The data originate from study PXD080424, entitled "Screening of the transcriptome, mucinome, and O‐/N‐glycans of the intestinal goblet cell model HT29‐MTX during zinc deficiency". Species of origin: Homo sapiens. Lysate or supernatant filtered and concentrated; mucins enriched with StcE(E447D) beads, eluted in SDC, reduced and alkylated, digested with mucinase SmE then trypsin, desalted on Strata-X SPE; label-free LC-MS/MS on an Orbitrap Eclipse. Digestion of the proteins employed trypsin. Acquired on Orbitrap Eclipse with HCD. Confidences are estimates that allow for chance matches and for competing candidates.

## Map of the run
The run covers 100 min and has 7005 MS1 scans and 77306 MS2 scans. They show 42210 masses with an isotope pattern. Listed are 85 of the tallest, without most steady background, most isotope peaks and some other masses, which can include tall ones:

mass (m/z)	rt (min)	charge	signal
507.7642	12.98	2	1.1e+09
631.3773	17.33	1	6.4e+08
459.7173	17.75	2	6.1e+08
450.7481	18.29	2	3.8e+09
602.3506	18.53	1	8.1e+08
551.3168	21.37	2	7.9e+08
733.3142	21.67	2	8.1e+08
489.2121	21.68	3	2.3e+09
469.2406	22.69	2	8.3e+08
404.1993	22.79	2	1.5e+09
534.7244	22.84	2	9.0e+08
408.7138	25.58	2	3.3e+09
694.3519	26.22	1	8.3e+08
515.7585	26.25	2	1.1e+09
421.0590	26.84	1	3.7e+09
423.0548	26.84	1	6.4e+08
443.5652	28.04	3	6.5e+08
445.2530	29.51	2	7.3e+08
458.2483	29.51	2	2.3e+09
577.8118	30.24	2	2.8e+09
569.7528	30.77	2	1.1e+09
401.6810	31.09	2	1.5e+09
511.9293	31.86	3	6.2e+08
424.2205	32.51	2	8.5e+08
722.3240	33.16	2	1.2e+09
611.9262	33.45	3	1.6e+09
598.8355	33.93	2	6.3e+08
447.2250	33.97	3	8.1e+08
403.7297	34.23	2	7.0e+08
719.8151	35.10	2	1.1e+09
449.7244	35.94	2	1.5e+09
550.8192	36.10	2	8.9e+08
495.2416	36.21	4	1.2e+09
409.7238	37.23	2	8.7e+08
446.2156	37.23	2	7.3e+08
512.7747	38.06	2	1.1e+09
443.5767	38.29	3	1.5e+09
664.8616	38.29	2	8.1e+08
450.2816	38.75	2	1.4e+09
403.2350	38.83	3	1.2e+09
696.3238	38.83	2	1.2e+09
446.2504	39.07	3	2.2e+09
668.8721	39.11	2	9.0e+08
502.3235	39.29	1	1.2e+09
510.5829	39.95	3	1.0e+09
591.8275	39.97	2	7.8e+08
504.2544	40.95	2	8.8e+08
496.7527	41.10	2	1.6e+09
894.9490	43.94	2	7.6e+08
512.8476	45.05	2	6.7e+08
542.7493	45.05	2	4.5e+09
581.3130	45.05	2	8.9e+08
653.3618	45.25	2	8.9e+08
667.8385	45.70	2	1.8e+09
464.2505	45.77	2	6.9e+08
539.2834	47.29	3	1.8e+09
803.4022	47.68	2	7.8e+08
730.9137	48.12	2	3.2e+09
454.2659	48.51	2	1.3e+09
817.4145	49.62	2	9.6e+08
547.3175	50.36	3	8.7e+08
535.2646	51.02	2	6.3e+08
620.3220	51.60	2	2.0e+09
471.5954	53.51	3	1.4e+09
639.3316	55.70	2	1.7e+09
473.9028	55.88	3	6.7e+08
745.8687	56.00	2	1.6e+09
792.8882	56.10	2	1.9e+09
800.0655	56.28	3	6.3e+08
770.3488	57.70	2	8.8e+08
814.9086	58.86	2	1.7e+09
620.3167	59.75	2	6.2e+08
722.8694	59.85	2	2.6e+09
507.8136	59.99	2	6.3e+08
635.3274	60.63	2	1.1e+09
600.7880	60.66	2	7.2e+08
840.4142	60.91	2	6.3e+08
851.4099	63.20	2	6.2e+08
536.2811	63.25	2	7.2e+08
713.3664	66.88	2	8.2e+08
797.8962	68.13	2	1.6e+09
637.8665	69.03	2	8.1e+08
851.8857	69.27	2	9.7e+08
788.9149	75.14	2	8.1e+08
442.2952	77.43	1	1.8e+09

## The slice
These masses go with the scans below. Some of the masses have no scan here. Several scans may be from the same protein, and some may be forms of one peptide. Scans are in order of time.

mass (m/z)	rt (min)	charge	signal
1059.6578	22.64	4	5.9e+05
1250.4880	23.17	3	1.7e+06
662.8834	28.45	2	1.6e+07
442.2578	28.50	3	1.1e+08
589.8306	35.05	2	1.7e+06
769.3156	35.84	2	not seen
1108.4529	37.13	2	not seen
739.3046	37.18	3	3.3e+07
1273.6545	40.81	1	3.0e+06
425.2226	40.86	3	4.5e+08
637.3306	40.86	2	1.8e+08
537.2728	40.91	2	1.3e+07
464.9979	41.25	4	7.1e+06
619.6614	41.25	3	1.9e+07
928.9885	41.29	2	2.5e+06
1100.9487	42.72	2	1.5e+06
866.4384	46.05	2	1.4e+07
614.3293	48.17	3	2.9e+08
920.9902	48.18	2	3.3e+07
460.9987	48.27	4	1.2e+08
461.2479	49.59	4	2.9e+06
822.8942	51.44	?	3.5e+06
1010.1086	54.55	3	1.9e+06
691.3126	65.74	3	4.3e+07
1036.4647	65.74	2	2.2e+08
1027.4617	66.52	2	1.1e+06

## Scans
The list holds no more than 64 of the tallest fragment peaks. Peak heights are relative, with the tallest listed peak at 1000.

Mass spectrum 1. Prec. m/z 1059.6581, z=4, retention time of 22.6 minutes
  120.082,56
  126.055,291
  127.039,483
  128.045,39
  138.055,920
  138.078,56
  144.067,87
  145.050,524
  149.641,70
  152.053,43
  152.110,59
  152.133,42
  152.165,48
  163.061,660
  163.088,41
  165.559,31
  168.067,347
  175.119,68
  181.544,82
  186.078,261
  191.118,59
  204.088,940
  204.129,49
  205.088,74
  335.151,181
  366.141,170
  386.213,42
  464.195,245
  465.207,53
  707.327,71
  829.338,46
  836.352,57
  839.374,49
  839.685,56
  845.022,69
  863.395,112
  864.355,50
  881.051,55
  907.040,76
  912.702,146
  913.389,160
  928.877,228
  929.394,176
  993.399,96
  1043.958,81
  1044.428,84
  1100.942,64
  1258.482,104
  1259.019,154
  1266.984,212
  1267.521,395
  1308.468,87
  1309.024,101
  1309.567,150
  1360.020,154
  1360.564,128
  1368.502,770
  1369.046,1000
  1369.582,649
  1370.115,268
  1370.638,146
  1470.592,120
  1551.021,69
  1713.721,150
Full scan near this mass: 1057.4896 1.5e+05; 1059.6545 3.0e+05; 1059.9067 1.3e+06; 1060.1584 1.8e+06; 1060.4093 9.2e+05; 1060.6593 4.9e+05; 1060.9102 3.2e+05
Top hit: FAN[Glycan:HexNAc2Hex8]NTEGQC[Carbamidomethyl]GTC[Carbamidomethyl]TNDRKDEC[Carbamidomethyl]R, probability 90%
Fragment ions: 120.082 = Imm-F, 138.055 = HexNAc fragment oxonium, 144.067 = HexNAc fragment oxonium, 168.067 = HexNAc-2H2O oxonium, 175.119 = y1, 186.078 = HexNAc-H2O oxonium, 191.118 = a2, 204.088 = HexNAc oxonium, 335.151 = y2, 366.141 = HexHexNAc oxonium, 464.195 = y3, 845.022 = Y0+++, 912.702 = Y1+++, 928.877 = y15++, 993.399 = y16++, 1100.942 = y18++

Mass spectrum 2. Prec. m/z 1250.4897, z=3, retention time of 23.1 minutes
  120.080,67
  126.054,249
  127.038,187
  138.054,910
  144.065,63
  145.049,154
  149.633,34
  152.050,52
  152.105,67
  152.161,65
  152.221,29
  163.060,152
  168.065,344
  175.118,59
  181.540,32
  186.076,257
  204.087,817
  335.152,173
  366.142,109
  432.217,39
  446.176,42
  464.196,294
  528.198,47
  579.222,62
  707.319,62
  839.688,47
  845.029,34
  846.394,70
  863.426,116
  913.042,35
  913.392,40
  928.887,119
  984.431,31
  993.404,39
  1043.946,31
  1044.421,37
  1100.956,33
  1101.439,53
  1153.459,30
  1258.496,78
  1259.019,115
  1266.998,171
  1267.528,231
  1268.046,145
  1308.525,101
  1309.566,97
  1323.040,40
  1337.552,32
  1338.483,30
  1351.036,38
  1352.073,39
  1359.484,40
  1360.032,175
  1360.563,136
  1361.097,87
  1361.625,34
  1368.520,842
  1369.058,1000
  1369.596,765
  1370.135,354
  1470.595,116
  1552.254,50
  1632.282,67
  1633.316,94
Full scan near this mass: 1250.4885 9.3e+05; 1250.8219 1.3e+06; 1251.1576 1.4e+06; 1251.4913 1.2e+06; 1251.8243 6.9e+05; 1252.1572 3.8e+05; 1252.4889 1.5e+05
Top hit: unassigned

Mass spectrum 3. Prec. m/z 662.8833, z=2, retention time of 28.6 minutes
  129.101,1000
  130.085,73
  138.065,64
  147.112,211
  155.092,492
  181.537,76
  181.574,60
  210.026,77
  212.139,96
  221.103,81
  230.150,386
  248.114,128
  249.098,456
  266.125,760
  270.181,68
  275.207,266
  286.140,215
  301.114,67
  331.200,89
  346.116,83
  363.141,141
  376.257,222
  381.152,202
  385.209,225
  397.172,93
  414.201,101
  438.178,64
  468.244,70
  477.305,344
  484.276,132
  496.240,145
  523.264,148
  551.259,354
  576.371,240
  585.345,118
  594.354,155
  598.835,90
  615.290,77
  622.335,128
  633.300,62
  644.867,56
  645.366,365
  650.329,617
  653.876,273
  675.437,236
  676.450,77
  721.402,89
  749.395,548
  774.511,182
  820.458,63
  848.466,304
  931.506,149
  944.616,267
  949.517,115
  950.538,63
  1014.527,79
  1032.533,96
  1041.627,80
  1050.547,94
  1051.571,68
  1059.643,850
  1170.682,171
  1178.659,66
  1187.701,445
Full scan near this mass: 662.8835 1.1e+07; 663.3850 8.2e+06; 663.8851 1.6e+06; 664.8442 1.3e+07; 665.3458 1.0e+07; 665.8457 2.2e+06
Top hit: HQDGLVVVTTKK, probability 99%
Fragment ions: 129.101 = y1-H2O, 130.085 = y1-NH3, 147.112 = y1, 212.139 = int. TK-H2O, 230.150 = int. TK, 248.114 = b2-H2O, 249.098 = b2-NH3, 266.125 = b2, 270.181 = int. GLV, 275.207 = y2, 286.140 = int. DGL, 301.114 = int. QDG, 331.200 = int. TTK, 363.141 = b3-H2O, 376.257 = y3, 381.152 = b3, 385.209 = int. DGLV, 414.201 = int. QDGL, 438.178 = b4, 477.305 = y4, 523.264 = a5, 551.259 = b5, 576.371 = y5, 585.345 = y11-H2O++, 594.354 = y11++, 622.335 = a6, 633.300 = b6-NH3, 650.329 = b6, 653.876 = prec-H2O++, 675.437 = y6, 721.402 = a7, 749.395 = b7, 774.511 = y7, 848.466 = b8, 931.506 = b9-H2O, 944.616 = y9, 949.517 = b9, 1041.627 = y10-H2O, 1059.643 = y10, 1170.682 = y11-NH3, 1178.659 = b11, 1187.701 = y11

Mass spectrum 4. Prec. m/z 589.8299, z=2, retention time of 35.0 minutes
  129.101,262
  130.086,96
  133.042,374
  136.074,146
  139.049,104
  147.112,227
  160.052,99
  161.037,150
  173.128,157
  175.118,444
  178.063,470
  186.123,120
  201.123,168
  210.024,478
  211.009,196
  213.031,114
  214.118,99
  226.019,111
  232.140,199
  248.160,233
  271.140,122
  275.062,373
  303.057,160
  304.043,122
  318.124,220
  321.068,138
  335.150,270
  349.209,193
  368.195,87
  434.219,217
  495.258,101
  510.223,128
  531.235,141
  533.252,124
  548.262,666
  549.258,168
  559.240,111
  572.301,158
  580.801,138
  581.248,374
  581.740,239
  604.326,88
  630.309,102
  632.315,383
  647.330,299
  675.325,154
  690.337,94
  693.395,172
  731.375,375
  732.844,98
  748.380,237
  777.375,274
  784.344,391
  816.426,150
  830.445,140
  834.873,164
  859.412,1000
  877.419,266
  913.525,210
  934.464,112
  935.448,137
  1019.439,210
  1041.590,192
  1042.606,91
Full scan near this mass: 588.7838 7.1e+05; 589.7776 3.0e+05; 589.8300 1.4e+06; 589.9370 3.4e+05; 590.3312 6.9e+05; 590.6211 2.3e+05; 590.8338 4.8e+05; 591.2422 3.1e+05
Against scan 3, this peptide measures about 146.11 Da lighter. Recurring here: scan 3's y1. Shifted by that mass: scan 3's y10 to 913.525 (y9 here), y11 to 1041.590 (y10 here).
Top hit: HQD[Dehydrated]GLVVVTTK, probability 85%
Fragment ions: 129.101 = y1-H2O, 130.086 = y1-NH3, 147.112 = y1, 248.160 = y2, 335.150 = a3, 349.209 = y3, 533.252 = b5, 632.315 = b6, 731.375 = b7, 830.445 = b8, 913.525 = y9, 1041.590 = y10

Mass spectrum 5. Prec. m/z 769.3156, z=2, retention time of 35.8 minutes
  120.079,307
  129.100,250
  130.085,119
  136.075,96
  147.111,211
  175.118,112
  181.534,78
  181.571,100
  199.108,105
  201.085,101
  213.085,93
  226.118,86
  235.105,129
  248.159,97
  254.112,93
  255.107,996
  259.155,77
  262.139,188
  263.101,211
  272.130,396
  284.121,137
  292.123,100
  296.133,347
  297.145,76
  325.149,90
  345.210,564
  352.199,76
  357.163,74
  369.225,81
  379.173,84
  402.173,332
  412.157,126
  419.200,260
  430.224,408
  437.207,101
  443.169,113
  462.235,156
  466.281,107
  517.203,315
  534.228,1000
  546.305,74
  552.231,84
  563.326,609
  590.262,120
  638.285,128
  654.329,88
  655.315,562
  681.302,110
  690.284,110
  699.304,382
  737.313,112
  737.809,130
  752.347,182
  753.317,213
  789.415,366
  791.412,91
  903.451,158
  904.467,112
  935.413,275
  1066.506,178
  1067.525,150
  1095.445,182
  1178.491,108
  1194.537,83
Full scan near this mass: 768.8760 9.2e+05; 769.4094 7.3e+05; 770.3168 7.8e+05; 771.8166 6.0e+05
Top hit: TGHM[Oxidation]C[Carbamidomethyl]PFTC[Carbamidomethyl]PADK, probability 99%
Fragment ions: 120.079 = Imm-F, 129.100 = y1-H2O, 130.085 = y1-NH3, 147.111 = y1, 262.139 = y2, 296.133 = b3, 379.173 = b4-CH4SO, 430.224 = y4, 443.169 = b4, 590.262 = y5, 690.284 = y11++, 737.313 = prec-CH4SO++, 737.809 = prec-CH4SO++ isotope, 935.413 = y8, 1095.445 = y9, 1178.491 = y10-CH4SO

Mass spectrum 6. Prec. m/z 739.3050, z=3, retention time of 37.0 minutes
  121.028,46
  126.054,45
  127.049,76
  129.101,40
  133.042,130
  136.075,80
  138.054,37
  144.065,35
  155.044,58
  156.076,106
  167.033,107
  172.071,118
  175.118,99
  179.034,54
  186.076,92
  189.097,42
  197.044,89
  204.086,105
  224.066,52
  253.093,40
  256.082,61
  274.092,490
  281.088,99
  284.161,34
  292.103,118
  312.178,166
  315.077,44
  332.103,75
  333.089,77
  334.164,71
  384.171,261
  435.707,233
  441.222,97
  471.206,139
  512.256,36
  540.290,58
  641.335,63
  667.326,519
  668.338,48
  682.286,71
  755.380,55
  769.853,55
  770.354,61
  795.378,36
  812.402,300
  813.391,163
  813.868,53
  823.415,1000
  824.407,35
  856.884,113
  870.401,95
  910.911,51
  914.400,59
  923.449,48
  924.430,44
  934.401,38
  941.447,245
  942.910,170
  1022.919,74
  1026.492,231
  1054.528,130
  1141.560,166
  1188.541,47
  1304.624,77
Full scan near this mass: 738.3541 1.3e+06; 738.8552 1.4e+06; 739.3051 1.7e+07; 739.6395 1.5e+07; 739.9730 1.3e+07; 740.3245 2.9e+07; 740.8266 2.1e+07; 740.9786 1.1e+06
Top hit: GNC[Carbamidomethyl]GDSSSM[Oxidation]YSLEGNTVEHR, probability 99%
Fragment ions: 133.042 = Imm-C(cam), 136.075 = Imm-Y, 155.044 = b2-NH3, 172.071 = b2, 175.118 = y1, 312.178 = y2, 315.077 = b3-NH3, 332.103 = b3, 333.089 = int. C[Carbamidomethyl]GD, 441.222 = y3, 540.290 = y4, 641.335 = y5, 682.286 = y18+++, 755.380 = y6, 769.853 = y13++, 770.354 = y13++ isotope, 795.378 = y7-NH3, 812.402 = y7, 856.884 = y15++, 910.911 = y17-CH4SO++, 914.400 = y16++, 934.401 = y17-NH3++, 941.447 = y8, 942.910 = y17++, 1022.919 = y18++, 1054.528 = y9, 1141.560 = y10, 1304.624 = y11

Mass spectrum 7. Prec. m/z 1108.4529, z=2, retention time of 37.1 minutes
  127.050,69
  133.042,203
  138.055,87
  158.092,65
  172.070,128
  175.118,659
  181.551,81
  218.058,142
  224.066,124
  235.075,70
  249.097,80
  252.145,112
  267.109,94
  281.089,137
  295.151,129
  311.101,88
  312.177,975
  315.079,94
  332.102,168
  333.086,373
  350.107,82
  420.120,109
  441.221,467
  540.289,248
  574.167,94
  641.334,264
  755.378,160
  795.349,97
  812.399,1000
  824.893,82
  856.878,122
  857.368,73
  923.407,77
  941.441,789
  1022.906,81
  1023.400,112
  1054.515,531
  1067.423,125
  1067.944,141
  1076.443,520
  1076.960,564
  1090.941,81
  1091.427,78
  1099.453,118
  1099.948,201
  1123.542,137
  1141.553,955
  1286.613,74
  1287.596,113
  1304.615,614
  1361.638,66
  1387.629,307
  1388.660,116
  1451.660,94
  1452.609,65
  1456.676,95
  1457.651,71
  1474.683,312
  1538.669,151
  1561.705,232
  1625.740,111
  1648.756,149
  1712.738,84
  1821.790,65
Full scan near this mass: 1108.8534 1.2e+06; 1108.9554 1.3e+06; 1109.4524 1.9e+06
Same neutral mass as scan 6, in a different charge state and at about the same time. Recurring here: scan 6's y6, y7, y8, y9, y10, y11, y15++ and y18++.
Top hit: GNC[Carbamidomethyl]GDSSSM[Oxidation]YSLEGNTVEHR, probability 99%
Fragment ions: 133.042 = Imm-C(cam), 158.092 = y1-NH3, 172.070 = b2, 175.118 = y1, 218.058 = int. C[Carbamidomethyl]G, 235.075 = int. SM[Oxidation], 249.097 = int. EH-H2O, 267.109 = int. EH, 295.151 = y2-NH3, 312.177 = y2, 315.079 = b3-NH3, 332.102 = b3, 333.086 = int. C[Carbamidomethyl]GD, 420.120 = int. C[Carbamidomethyl]GDS, 441.221 = y3, 540.289 = y4, 641.334 = y5, 755.378 = y6, 812.399 = y7, 856.878 = y15++, 941.441 = y8, 1022.906 = y18++, 1023.400 = y18++ isotope, 1054.515 = y9, 1076.443 = prec-CH4SO++, 1099.453 = prec-H2O++, 1099.948 = prec-NH3++, 1123.542 = y10-H2O, 1141.553 = y10, 1286.613 = y11-H2O, 1287.596 = y11-NH3, 1304.615 = y11, 1451.660 = y12, 1474.683 = y13-CH4SO, 1538.669 = y13, 1625.740 = y14, 1648.756 = y15-CH4SO, 1712.738 = y15

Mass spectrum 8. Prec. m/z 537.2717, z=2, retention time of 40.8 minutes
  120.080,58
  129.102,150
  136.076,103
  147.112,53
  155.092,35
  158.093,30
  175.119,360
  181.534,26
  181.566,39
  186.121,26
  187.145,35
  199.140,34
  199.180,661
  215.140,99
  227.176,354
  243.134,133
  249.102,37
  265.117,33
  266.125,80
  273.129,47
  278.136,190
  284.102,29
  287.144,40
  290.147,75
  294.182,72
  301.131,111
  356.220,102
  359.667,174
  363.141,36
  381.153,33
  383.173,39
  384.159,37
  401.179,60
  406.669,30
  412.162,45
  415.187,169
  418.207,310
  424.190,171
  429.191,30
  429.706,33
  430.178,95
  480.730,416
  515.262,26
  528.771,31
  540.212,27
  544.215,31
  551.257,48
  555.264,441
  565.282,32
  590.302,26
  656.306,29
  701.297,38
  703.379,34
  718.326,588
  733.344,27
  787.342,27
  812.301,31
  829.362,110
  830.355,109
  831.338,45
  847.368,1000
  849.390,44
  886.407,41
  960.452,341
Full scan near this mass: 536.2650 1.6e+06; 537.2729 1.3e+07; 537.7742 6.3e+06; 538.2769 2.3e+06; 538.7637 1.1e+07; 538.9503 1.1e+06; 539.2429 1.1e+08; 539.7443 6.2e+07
Top hit: ILEYHQDR, probability 99%
Fragment ions: 136.076 = Imm-Y, 158.093 = y1-NH3, 175.119 = y1, 199.180 = a2, 215.140 = int. LE-CO, 227.176 = b2, 243.134 = int. LE, 266.125 = int. HQ, 278.136 = y4++, 290.147 = y2, 301.131 = int. YH, 356.220 = b3, 359.667 = y5++, 381.153 = int. HQD, 401.179 = y3-NH3, 415.187 = y6-H2O++, 418.207 = y3, 424.190 = y6++, 429.191 = int. YHQ, 480.730 = y7++, 544.215 = int. YHQD, 555.264 = y4, 701.297 = y5-NH3, 718.326 = y5, 829.362 = y6-H2O, 830.355 = y6-NH3, 847.368 = y6, 960.452 = y7

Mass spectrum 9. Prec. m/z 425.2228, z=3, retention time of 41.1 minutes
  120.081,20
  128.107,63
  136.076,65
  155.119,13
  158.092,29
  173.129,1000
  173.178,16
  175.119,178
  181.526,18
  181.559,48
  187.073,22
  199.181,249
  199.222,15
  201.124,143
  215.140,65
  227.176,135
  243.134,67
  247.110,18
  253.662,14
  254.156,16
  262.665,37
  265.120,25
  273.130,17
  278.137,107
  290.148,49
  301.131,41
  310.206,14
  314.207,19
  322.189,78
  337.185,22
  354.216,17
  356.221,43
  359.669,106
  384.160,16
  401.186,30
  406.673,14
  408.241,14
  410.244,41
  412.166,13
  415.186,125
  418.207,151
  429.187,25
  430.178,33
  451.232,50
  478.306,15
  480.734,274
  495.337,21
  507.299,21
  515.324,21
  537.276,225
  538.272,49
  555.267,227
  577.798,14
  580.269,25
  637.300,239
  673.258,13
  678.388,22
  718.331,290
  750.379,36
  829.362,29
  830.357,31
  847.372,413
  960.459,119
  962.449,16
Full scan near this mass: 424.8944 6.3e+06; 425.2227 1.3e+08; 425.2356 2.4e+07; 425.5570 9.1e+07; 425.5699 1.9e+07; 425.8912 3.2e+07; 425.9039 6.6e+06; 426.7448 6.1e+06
Against scan 8, the neutral mass is about 200.12 Da heavier. The peaks in common include scan 8's y3, y4, y4++, y5, y5++, y6, y7 and y7++.
Top hit: SIILEYHQDR, probability 99%
Fragment ions: 136.076 = Imm-Y, 158.092 = y1-NH3, 173.129 = a2, 175.119 = y1, 199.181 = int. II-CO, 201.124 = b2, 215.140 = int. LE-CO, 227.176 = int. II, 243.134 = int. LE, 278.137 = y4++, 290.148 = y2, 301.131 = int. YH, 314.207 = b3, 356.221 = int. ILE, 359.669 = y5++, 415.186 = y6-H2O++, 418.207 = y3, 429.187 = int. YHQ, 480.734 = y7++, 537.276 = y8++, 555.267 = y4, 718.331 = y5, 829.362 = y6-H2O, 847.372 = y6, 960.459 = y7

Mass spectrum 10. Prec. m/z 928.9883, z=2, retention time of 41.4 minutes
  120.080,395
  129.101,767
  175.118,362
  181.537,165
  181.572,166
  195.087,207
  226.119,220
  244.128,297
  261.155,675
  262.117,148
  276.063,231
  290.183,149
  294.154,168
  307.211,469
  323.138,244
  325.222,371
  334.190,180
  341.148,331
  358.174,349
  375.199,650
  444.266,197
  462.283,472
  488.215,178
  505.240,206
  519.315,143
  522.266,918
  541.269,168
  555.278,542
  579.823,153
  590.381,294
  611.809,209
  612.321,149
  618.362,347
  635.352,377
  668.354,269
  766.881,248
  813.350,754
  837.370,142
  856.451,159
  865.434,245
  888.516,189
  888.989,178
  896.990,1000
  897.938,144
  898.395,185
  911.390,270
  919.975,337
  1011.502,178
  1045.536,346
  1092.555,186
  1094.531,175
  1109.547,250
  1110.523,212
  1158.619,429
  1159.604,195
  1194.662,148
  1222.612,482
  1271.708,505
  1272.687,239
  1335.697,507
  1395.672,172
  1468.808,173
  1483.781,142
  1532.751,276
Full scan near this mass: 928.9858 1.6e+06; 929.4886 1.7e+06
Top hit: KPVHGVM[Oxidation]TNEIIFNNK, probability 99%
Fragment ions: 120.080 = Imm-F, 129.101 = y1-H2O, 195.087 = int. HG, 244.128 = y2-NH3, 261.155 = y2, 262.117 = int. FN, 294.154 = int. VHG, 307.211 = b3-H2O, 325.222 = b3, 358.174 = y3-NH3, 375.199 = y3, 444.266 = b4-H2O, 462.283 = b4, 505.240 = y4-NH3, 522.266 = y4, 555.278 = b10++, 590.381 = a6, 611.809 = b11++, 618.362 = b6, 635.352 = y5, 668.354 = b12++, 766.881 = y13++, 896.990 = prec-CH4SO++, 919.975 = prec-H2O++, 1045.536 = b10-CH4SO, 1092.555 = y9, 1109.547 = b10, 1158.619 = b11-CH4SO, 1222.612 = b11, 1271.708 = b12-CH4SO, 1335.697 = b12, 1395.672 = y12, 1532.751 = y13

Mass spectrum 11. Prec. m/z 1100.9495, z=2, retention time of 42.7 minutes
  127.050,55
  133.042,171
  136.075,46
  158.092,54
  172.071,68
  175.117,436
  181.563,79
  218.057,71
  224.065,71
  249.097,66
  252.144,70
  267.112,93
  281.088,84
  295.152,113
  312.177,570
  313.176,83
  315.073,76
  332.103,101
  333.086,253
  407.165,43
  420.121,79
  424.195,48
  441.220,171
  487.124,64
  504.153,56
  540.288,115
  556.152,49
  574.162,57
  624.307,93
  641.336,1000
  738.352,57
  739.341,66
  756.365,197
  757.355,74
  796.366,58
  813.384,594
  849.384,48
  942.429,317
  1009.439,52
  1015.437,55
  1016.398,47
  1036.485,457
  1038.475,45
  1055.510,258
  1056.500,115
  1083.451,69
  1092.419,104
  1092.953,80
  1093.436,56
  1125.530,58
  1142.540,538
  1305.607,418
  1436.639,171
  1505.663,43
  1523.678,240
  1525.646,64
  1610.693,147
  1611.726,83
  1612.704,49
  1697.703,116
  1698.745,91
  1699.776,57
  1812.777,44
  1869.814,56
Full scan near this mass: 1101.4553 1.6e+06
Against scan 7, the neutral mass is about 15.01 Da lighter. Shared peaks include scan 7's b2, b3, y1, y2, y3, y4 and y5. Shifted by that mass, divided by the ion's charge: scan 7's y12 to 1436.639, y13 to 1523.678, y15++ to 849.384.
Top hit: GNC[Carbamidomethyl]GDSSSMYSLEGN[Deamidated]TVEHR, probability 99%
Fragment ions: 133.042 = Imm-C(cam), 136.075 = Imm-Y, 158.092 = y1-NH3, 172.071 = b2, 175.117 = y1, 218.057 = int. C[Carbamidomethyl]G, 295.152 = y2-NH3, 312.177 = y2, 315.073 = b3-NH3, 332.103 = b3, 333.086 = int. C[Carbamidomethyl]GD, 420.121 = int. C[Carbamidomethyl]GDS, 424.195 = y3-NH3, 441.220 = y3, 487.124 = b5-NH3, 504.153 = b5, 540.288 = y4, 574.162 = b6-NH3, 624.307 = y5-NH3, 641.336 = y5, 738.352 = y6-H2O, 739.341 = y6-NH3, 756.365 = y6, 796.366 = y7-NH3, 813.384 = y7, 849.384 = y15++, 942.429 = y8, 1038.475 = y9-NH3, 1055.510 = y9, 1092.419 = prec-NH3++, 1125.530 = y10-NH3, 1142.540 = y10, 1305.607 = y11, 1436.639 = y12, 1505.663 = y13-H2O, 1523.678 = y13, 1610.693 = y14, 1812.777 = y16, 1869.814 = y17

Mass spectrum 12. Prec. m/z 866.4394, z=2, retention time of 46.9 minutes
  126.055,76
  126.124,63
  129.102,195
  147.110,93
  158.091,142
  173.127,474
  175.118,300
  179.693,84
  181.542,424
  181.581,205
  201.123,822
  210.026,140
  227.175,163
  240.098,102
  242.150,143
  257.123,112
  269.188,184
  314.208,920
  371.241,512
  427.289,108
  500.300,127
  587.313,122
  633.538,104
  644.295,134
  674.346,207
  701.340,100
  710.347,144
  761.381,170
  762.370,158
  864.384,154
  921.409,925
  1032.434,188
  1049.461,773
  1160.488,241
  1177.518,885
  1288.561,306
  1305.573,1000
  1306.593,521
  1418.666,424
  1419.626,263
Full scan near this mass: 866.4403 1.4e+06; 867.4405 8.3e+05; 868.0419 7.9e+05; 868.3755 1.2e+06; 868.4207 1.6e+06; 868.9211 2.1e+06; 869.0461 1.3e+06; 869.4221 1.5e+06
Top hit: SLIIQQQGCSSSEPVR, probability 99%
Fragment ions: 158.091 = y1-NH3, 173.127 = a2, 175.118 = y1, 201.123 = b2, 227.175 = int. LI, 242.150 = int. IQ, 257.123 = int. QQ, 314.208 = b3, 371.241 = y3, 427.289 = b4, 587.313 = y5, 644.295 = y12-H2O++, 674.346 = y6, 761.381 = y7, 864.384 = y8, 921.409 = y9, 1032.434 = y10-NH3, 1049.461 = y10, 1160.488 = y11-NH3, 1177.518 = y11, 1288.561 = y12-NH3, 1305.573 = y12, 1418.666 = y13

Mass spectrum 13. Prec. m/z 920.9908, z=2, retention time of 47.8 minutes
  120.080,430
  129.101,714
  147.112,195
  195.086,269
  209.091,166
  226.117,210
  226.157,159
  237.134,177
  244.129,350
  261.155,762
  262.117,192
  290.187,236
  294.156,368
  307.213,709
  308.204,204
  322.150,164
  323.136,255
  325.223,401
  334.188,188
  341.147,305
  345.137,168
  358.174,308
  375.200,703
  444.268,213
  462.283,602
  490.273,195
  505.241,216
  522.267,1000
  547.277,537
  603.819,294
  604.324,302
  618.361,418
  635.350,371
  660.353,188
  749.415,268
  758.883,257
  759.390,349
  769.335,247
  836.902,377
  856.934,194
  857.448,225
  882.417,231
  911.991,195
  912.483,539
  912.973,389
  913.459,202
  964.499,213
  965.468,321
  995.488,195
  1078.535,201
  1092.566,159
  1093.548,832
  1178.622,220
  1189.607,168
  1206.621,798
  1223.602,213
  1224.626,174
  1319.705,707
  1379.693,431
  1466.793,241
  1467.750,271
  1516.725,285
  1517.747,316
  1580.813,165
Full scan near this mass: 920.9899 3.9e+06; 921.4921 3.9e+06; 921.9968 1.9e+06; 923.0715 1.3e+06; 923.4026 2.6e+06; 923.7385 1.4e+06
Compared with scan 10, the neutral mass is about 15.99 Da lighter. Shared peaks include scan 10's b3, b4, b6, y2, y3, y4, y5 and y9. Shifted by that mass, divided by the ion's charge: that scan's b10 to 1093.548, b10++ to 547.277, b11 to 1206.621, b11++ to 603.819, b12 to 1319.705.
Top hit: KPVHGVMTNEIIFNNK, probability 99%
Fragment ions: 120.080 = Imm-F, 129.101 = y1-H2O, 147.112 = y1, 195.086 = int. HG, 226.157 = b2, 237.134 = int. VH, 244.129 = y2-NH3, 261.155 = y2, 262.117 = int. FN, 294.156 = int. VHG, 307.213 = b3-H2O, 325.223 = b3, 334.188 = int. PVH, 345.137 = int. TNE, 358.174 = y3-NH3, 375.200 = y3, 444.268 = b4-H2O, 462.283 = b4, 490.273 = int. PVHGV, 505.241 = y4-NH3, 522.267 = y4, 547.277 = b10++, 603.819 = b11++, 604.324 = b11++ isotope, 618.361 = b6, 635.350 = y5, 660.353 = b12++, 749.415 = b7, 758.883 = y13++, 759.390 = y13++ isotope, 856.934 = y15++, 911.991 = prec-H2O++, 912.483 = prec-NH3++, 964.499 = b9, 1092.566 = y9, 1093.548 = b10, 1189.607 = b11-NH3, 1206.621 = b11, 1223.602 = y10, 1319.705 = b12, 1379.693 = y12, 1466.793 = b13, 1580.813 = b14

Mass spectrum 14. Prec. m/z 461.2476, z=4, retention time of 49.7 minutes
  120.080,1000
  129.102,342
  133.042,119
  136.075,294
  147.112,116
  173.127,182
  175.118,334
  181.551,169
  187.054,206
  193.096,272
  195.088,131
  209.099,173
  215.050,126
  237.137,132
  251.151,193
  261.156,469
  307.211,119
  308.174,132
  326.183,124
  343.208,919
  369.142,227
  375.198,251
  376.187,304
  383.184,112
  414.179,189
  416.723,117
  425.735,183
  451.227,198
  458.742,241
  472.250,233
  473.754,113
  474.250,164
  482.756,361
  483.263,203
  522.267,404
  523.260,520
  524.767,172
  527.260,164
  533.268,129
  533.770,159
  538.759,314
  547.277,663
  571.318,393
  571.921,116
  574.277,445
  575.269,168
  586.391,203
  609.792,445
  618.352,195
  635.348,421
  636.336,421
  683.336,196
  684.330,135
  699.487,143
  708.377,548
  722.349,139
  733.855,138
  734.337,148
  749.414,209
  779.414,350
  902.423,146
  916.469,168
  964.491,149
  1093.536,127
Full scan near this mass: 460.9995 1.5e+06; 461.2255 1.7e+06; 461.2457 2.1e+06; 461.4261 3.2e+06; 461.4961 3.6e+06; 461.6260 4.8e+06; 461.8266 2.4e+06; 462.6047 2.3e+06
Top hit: KPVHGVMTNEIIFNNK with an M+1 precursor, probability 90%
Fragment ions: 120.080 = Imm-F, 129.102 = y1-H2O, 147.112 = y1, 251.151 = b5-H2O++, 261.156 = y2, 307.211 = b3-H2O, 375.198 = y3, 416.723 = b8-H2O++, 425.735 = b8++, 473.754 = b9-H2O++, 482.756 = b9++, 522.267 = y4, 538.759 = b10-NH3++, 547.277 = b10++, 635.348 = y5, 749.414 = b7, 964.491 = b9, 1093.536 = b10

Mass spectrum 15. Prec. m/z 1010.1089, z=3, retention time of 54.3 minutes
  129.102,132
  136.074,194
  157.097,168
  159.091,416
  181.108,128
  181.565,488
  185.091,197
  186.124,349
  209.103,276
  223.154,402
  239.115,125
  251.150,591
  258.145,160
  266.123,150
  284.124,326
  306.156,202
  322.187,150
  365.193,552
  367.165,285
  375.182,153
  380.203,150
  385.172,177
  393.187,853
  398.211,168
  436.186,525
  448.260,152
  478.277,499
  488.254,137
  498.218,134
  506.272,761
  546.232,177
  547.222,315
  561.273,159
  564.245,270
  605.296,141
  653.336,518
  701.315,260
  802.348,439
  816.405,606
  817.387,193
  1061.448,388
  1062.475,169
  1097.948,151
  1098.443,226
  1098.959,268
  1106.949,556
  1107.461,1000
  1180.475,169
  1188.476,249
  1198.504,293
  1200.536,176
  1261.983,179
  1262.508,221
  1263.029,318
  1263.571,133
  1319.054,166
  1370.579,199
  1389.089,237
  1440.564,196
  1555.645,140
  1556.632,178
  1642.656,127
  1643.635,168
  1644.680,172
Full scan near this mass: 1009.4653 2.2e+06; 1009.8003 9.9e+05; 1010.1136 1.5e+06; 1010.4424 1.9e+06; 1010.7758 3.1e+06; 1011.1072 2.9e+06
Top hit: SPAHLFYPGETWSDAGNHC[Carbamidomethyl]VTHQC[Carbamidomethyl]EK, probability 99%
Fragment ions: 129.102 = y1-H2O, 136.074 = Imm-Y, 157.097 = a2, 159.091 = Imm-W, 181.108 = int. AH-CO, 185.091 = b2, 209.103 = int. AH, 223.154 = int. HL-CO, 239.115 = int. TH, 251.150 = int. HL, 258.145 = y2-H2O, 266.123 = int. HQ, 284.124 = int. PGE, 306.156 = int. PAH, 322.187 = int. AHL, 365.193 = a4, 375.182 = b4-H2O, 385.172 = int. PGET, 393.187 = b4, 436.186 = y3, 478.277 = a5, 488.254 = b5-H2O, 506.272 = b5, 546.232 = y4-H2O, 547.222 = y4-NH3, 564.245 = y4, 653.336 = b6, 701.315 = y5, 802.348 = y6, 816.405 = b7, 1061.448 = y8, 1097.948 = y19-H2O++, 1098.443 = y19-NH3++, 1106.949 = y19++, 1180.475 = y9-H2O, 1188.476 = y20++, 1198.504 = y9, 1555.645 = y13, 1642.656 = y14

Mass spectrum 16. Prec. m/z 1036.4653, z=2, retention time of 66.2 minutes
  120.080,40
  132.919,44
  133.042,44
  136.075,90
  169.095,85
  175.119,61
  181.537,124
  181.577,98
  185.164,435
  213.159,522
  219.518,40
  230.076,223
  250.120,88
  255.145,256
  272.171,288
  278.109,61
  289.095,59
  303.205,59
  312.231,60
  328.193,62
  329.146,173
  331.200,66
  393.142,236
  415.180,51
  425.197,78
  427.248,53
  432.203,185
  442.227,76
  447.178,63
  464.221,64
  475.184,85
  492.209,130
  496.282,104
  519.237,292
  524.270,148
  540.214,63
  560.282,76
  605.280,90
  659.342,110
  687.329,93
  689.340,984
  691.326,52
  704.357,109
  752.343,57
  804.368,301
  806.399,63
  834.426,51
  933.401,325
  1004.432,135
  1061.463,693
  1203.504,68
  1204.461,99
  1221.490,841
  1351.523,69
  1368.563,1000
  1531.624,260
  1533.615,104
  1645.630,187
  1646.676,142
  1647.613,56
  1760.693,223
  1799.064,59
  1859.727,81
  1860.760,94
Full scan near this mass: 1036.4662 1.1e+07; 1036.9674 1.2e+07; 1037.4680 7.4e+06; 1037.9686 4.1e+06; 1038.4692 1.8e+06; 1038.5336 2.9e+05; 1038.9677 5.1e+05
Top hit: VLVDNYFC[Carbamidomethyl]GAEDGLSC[Carbamidomethyl]PR, probability 99%
Fragment ions: 120.080 = Imm-F, 133.042 = Imm-C(cam), 136.075 = Imm-Y, 175.119 = y1, 185.164 = a2, 213.159 = b2, 230.076 = int. DN, 255.145 = y2-NH3, 272.171 = y2, 289.095 = int. C[Carbamidomethyl]GA, 312.231 = b3, 329.146 = int. VDN, 393.142 = int. DNY, 415.180 = y3-NH3, 427.248 = b4, 432.203 = y3, 442.227 = int. LVDN, 492.209 = int. VDNY, 519.237 = y4, 524.270 = b5-NH3, 687.329 = b6-NH3, 689.340 = y6, 704.357 = b6, 804.368 = y7, 933.401 = y8, 1004.432 = y9, 1061.463 = y10, 1203.504 = y11-H2O, 1204.461 = y11-NH3, 1221.490 = y11, 1351.523 = y12-NH3, 1368.563 = y12, 1531.624 = y13, 1760.693 = y15

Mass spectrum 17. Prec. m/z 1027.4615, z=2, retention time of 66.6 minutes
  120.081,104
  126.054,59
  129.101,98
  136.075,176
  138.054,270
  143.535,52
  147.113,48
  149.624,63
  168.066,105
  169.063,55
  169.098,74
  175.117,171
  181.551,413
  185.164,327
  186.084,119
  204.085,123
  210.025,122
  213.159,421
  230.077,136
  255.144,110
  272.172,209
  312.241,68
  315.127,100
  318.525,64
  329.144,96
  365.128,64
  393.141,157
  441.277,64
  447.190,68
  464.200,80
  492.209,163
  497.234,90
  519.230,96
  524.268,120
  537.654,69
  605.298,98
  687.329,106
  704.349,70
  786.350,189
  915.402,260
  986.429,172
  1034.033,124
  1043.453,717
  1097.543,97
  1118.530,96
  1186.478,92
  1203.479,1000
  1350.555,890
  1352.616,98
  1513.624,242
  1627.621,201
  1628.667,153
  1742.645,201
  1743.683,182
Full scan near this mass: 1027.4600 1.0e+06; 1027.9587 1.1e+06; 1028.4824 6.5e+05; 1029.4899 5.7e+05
Against scan 16, the neutral mass is about 18.01 Da lighter. Recurring here: that scan's b2, b6, y1, y2 and y4. Moved by the same mass: that scan's y7 to 786.350, y8 to 915.402, y9 to 986.429, y10 to 1043.453, y11 to 1203.479.
Top hit: VLVDNYFC[Carbamidomethyl]GAED[Dehydrated]GLSC[Carbamidomethyl]PR, probability 85%
Fragment ions: 120.081 = Imm-F, 136.075 = Imm-Y, 175.117 = y1, 185.164 = a2, 213.159 = b2, 230.077 = int. DN, 255.144 = y2-NH3, 272.172 = y2, 329.144 = int. VDN, 365.128 = int. FC[Carbamidomethyl]G, 393.141 = int. DNY, 492.209 = int. VDNY, 519.230 = y4, 524.268 = b5-NH3, 687.329 = b6-NH3, 704.349 = b6, 786.350 = y7, 915.402 = y8, 986.429 = y9, 1043.453 = y10, 1186.478 = y11-NH3, 1203.479 = y11, 1350.555 = y12, 1513.624 = y13, 1627.621 = y14, 1742.645 = y15

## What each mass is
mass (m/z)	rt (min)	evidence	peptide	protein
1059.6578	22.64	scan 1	FAN[Glycan:HexNAc2Hex8]NTEGQC[Carbamidomethyl]GTC[Carbamidomethyl]TNDRKDEC[Carbamidomethyl]R	MUC5AC
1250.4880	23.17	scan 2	unknown	-
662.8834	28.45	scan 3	HQDGLVVVTTKK	MUC5AC
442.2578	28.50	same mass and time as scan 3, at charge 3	HQDGLVVVTTKK	MUC5AC
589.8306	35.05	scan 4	HQD[Dehydrated]GLVVVTTK	MUC5AC
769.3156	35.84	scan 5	TGHM[Oxidation]C[Carbamidomethyl]PFTC[Carbamidomethyl]PADK	MUC5AC
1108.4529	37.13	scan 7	GNC[Carbamidomethyl]GDSSSM[Oxidation]YSLEGNTVEHR	MUC5AC
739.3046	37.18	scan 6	GNC[Carbamidomethyl]GDSSSM[Oxidation]YSLEGNTVEHR	MUC5AC
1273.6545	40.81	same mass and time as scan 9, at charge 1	SIILEYHQDR	MUC5AC
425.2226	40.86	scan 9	SIILEYHQDR	MUC5AC
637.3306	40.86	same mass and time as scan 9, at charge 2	SIILEYHQDR	MUC5AC
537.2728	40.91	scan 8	ILEYHQDR	MUC5AC
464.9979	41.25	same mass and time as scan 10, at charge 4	KPVHGVM[Oxidation]TNEIIFNNK	MUC5AC
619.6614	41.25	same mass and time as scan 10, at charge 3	KPVHGVM[Oxidation]TNEIIFNNK	MUC5AC
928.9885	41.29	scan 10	KPVHGVM[Oxidation]TNEIIFNNK	MUC5AC
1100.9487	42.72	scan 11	GNC[Carbamidomethyl]GDSSSMYSLEGN[Deamidated]TVEHR	MUC5AC
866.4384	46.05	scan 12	SLIIQQQGCSSSEPVR	MUC5AC
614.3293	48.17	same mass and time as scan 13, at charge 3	KPVHGVMTNEIIFNNK	MUC5AC
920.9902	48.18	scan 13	KPVHGVMTNEIIFNNK	MUC5AC
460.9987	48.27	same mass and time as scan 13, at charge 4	KPVHGVMTNEIIFNNK	MUC5AC
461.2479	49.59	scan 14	KPVHGVMTNEIIFNNK with an M+1 precursor	MUC5AC
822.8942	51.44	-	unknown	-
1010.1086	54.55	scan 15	SPAHLFYPGETWSDAGNHC[Carbamidomethyl]VTHQC[Carbamidomethyl]EK	MUC5AC
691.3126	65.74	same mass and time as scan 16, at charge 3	VLVDNYFC[Carbamidomethyl]GAEDGLSC[Carbamidomethyl]PR	MUC5AC
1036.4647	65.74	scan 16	VLVDNYFC[Carbamidomethyl]GAEDGLSC[Carbamidomethyl]PR	MUC5AC
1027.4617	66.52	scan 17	VLVDNYFC[Carbamidomethyl]GAED[Dehydrated]GLSC[Carbamidomethyl]PR	MUC5AC

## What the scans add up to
- Scans 1, 3, 4, 5, 6, 7, 8, 9, 10, 11, 12, 13, 14, 15, 16 and 17: 11 peptides of Mucin-5AC (MUC5AC, P98088). These scans cover residues 4960-4987, 4993-5008, 5055-5075, 5208-5220, 5459-5496, 5538-5553 and 5559-5578 of its 5654 residues.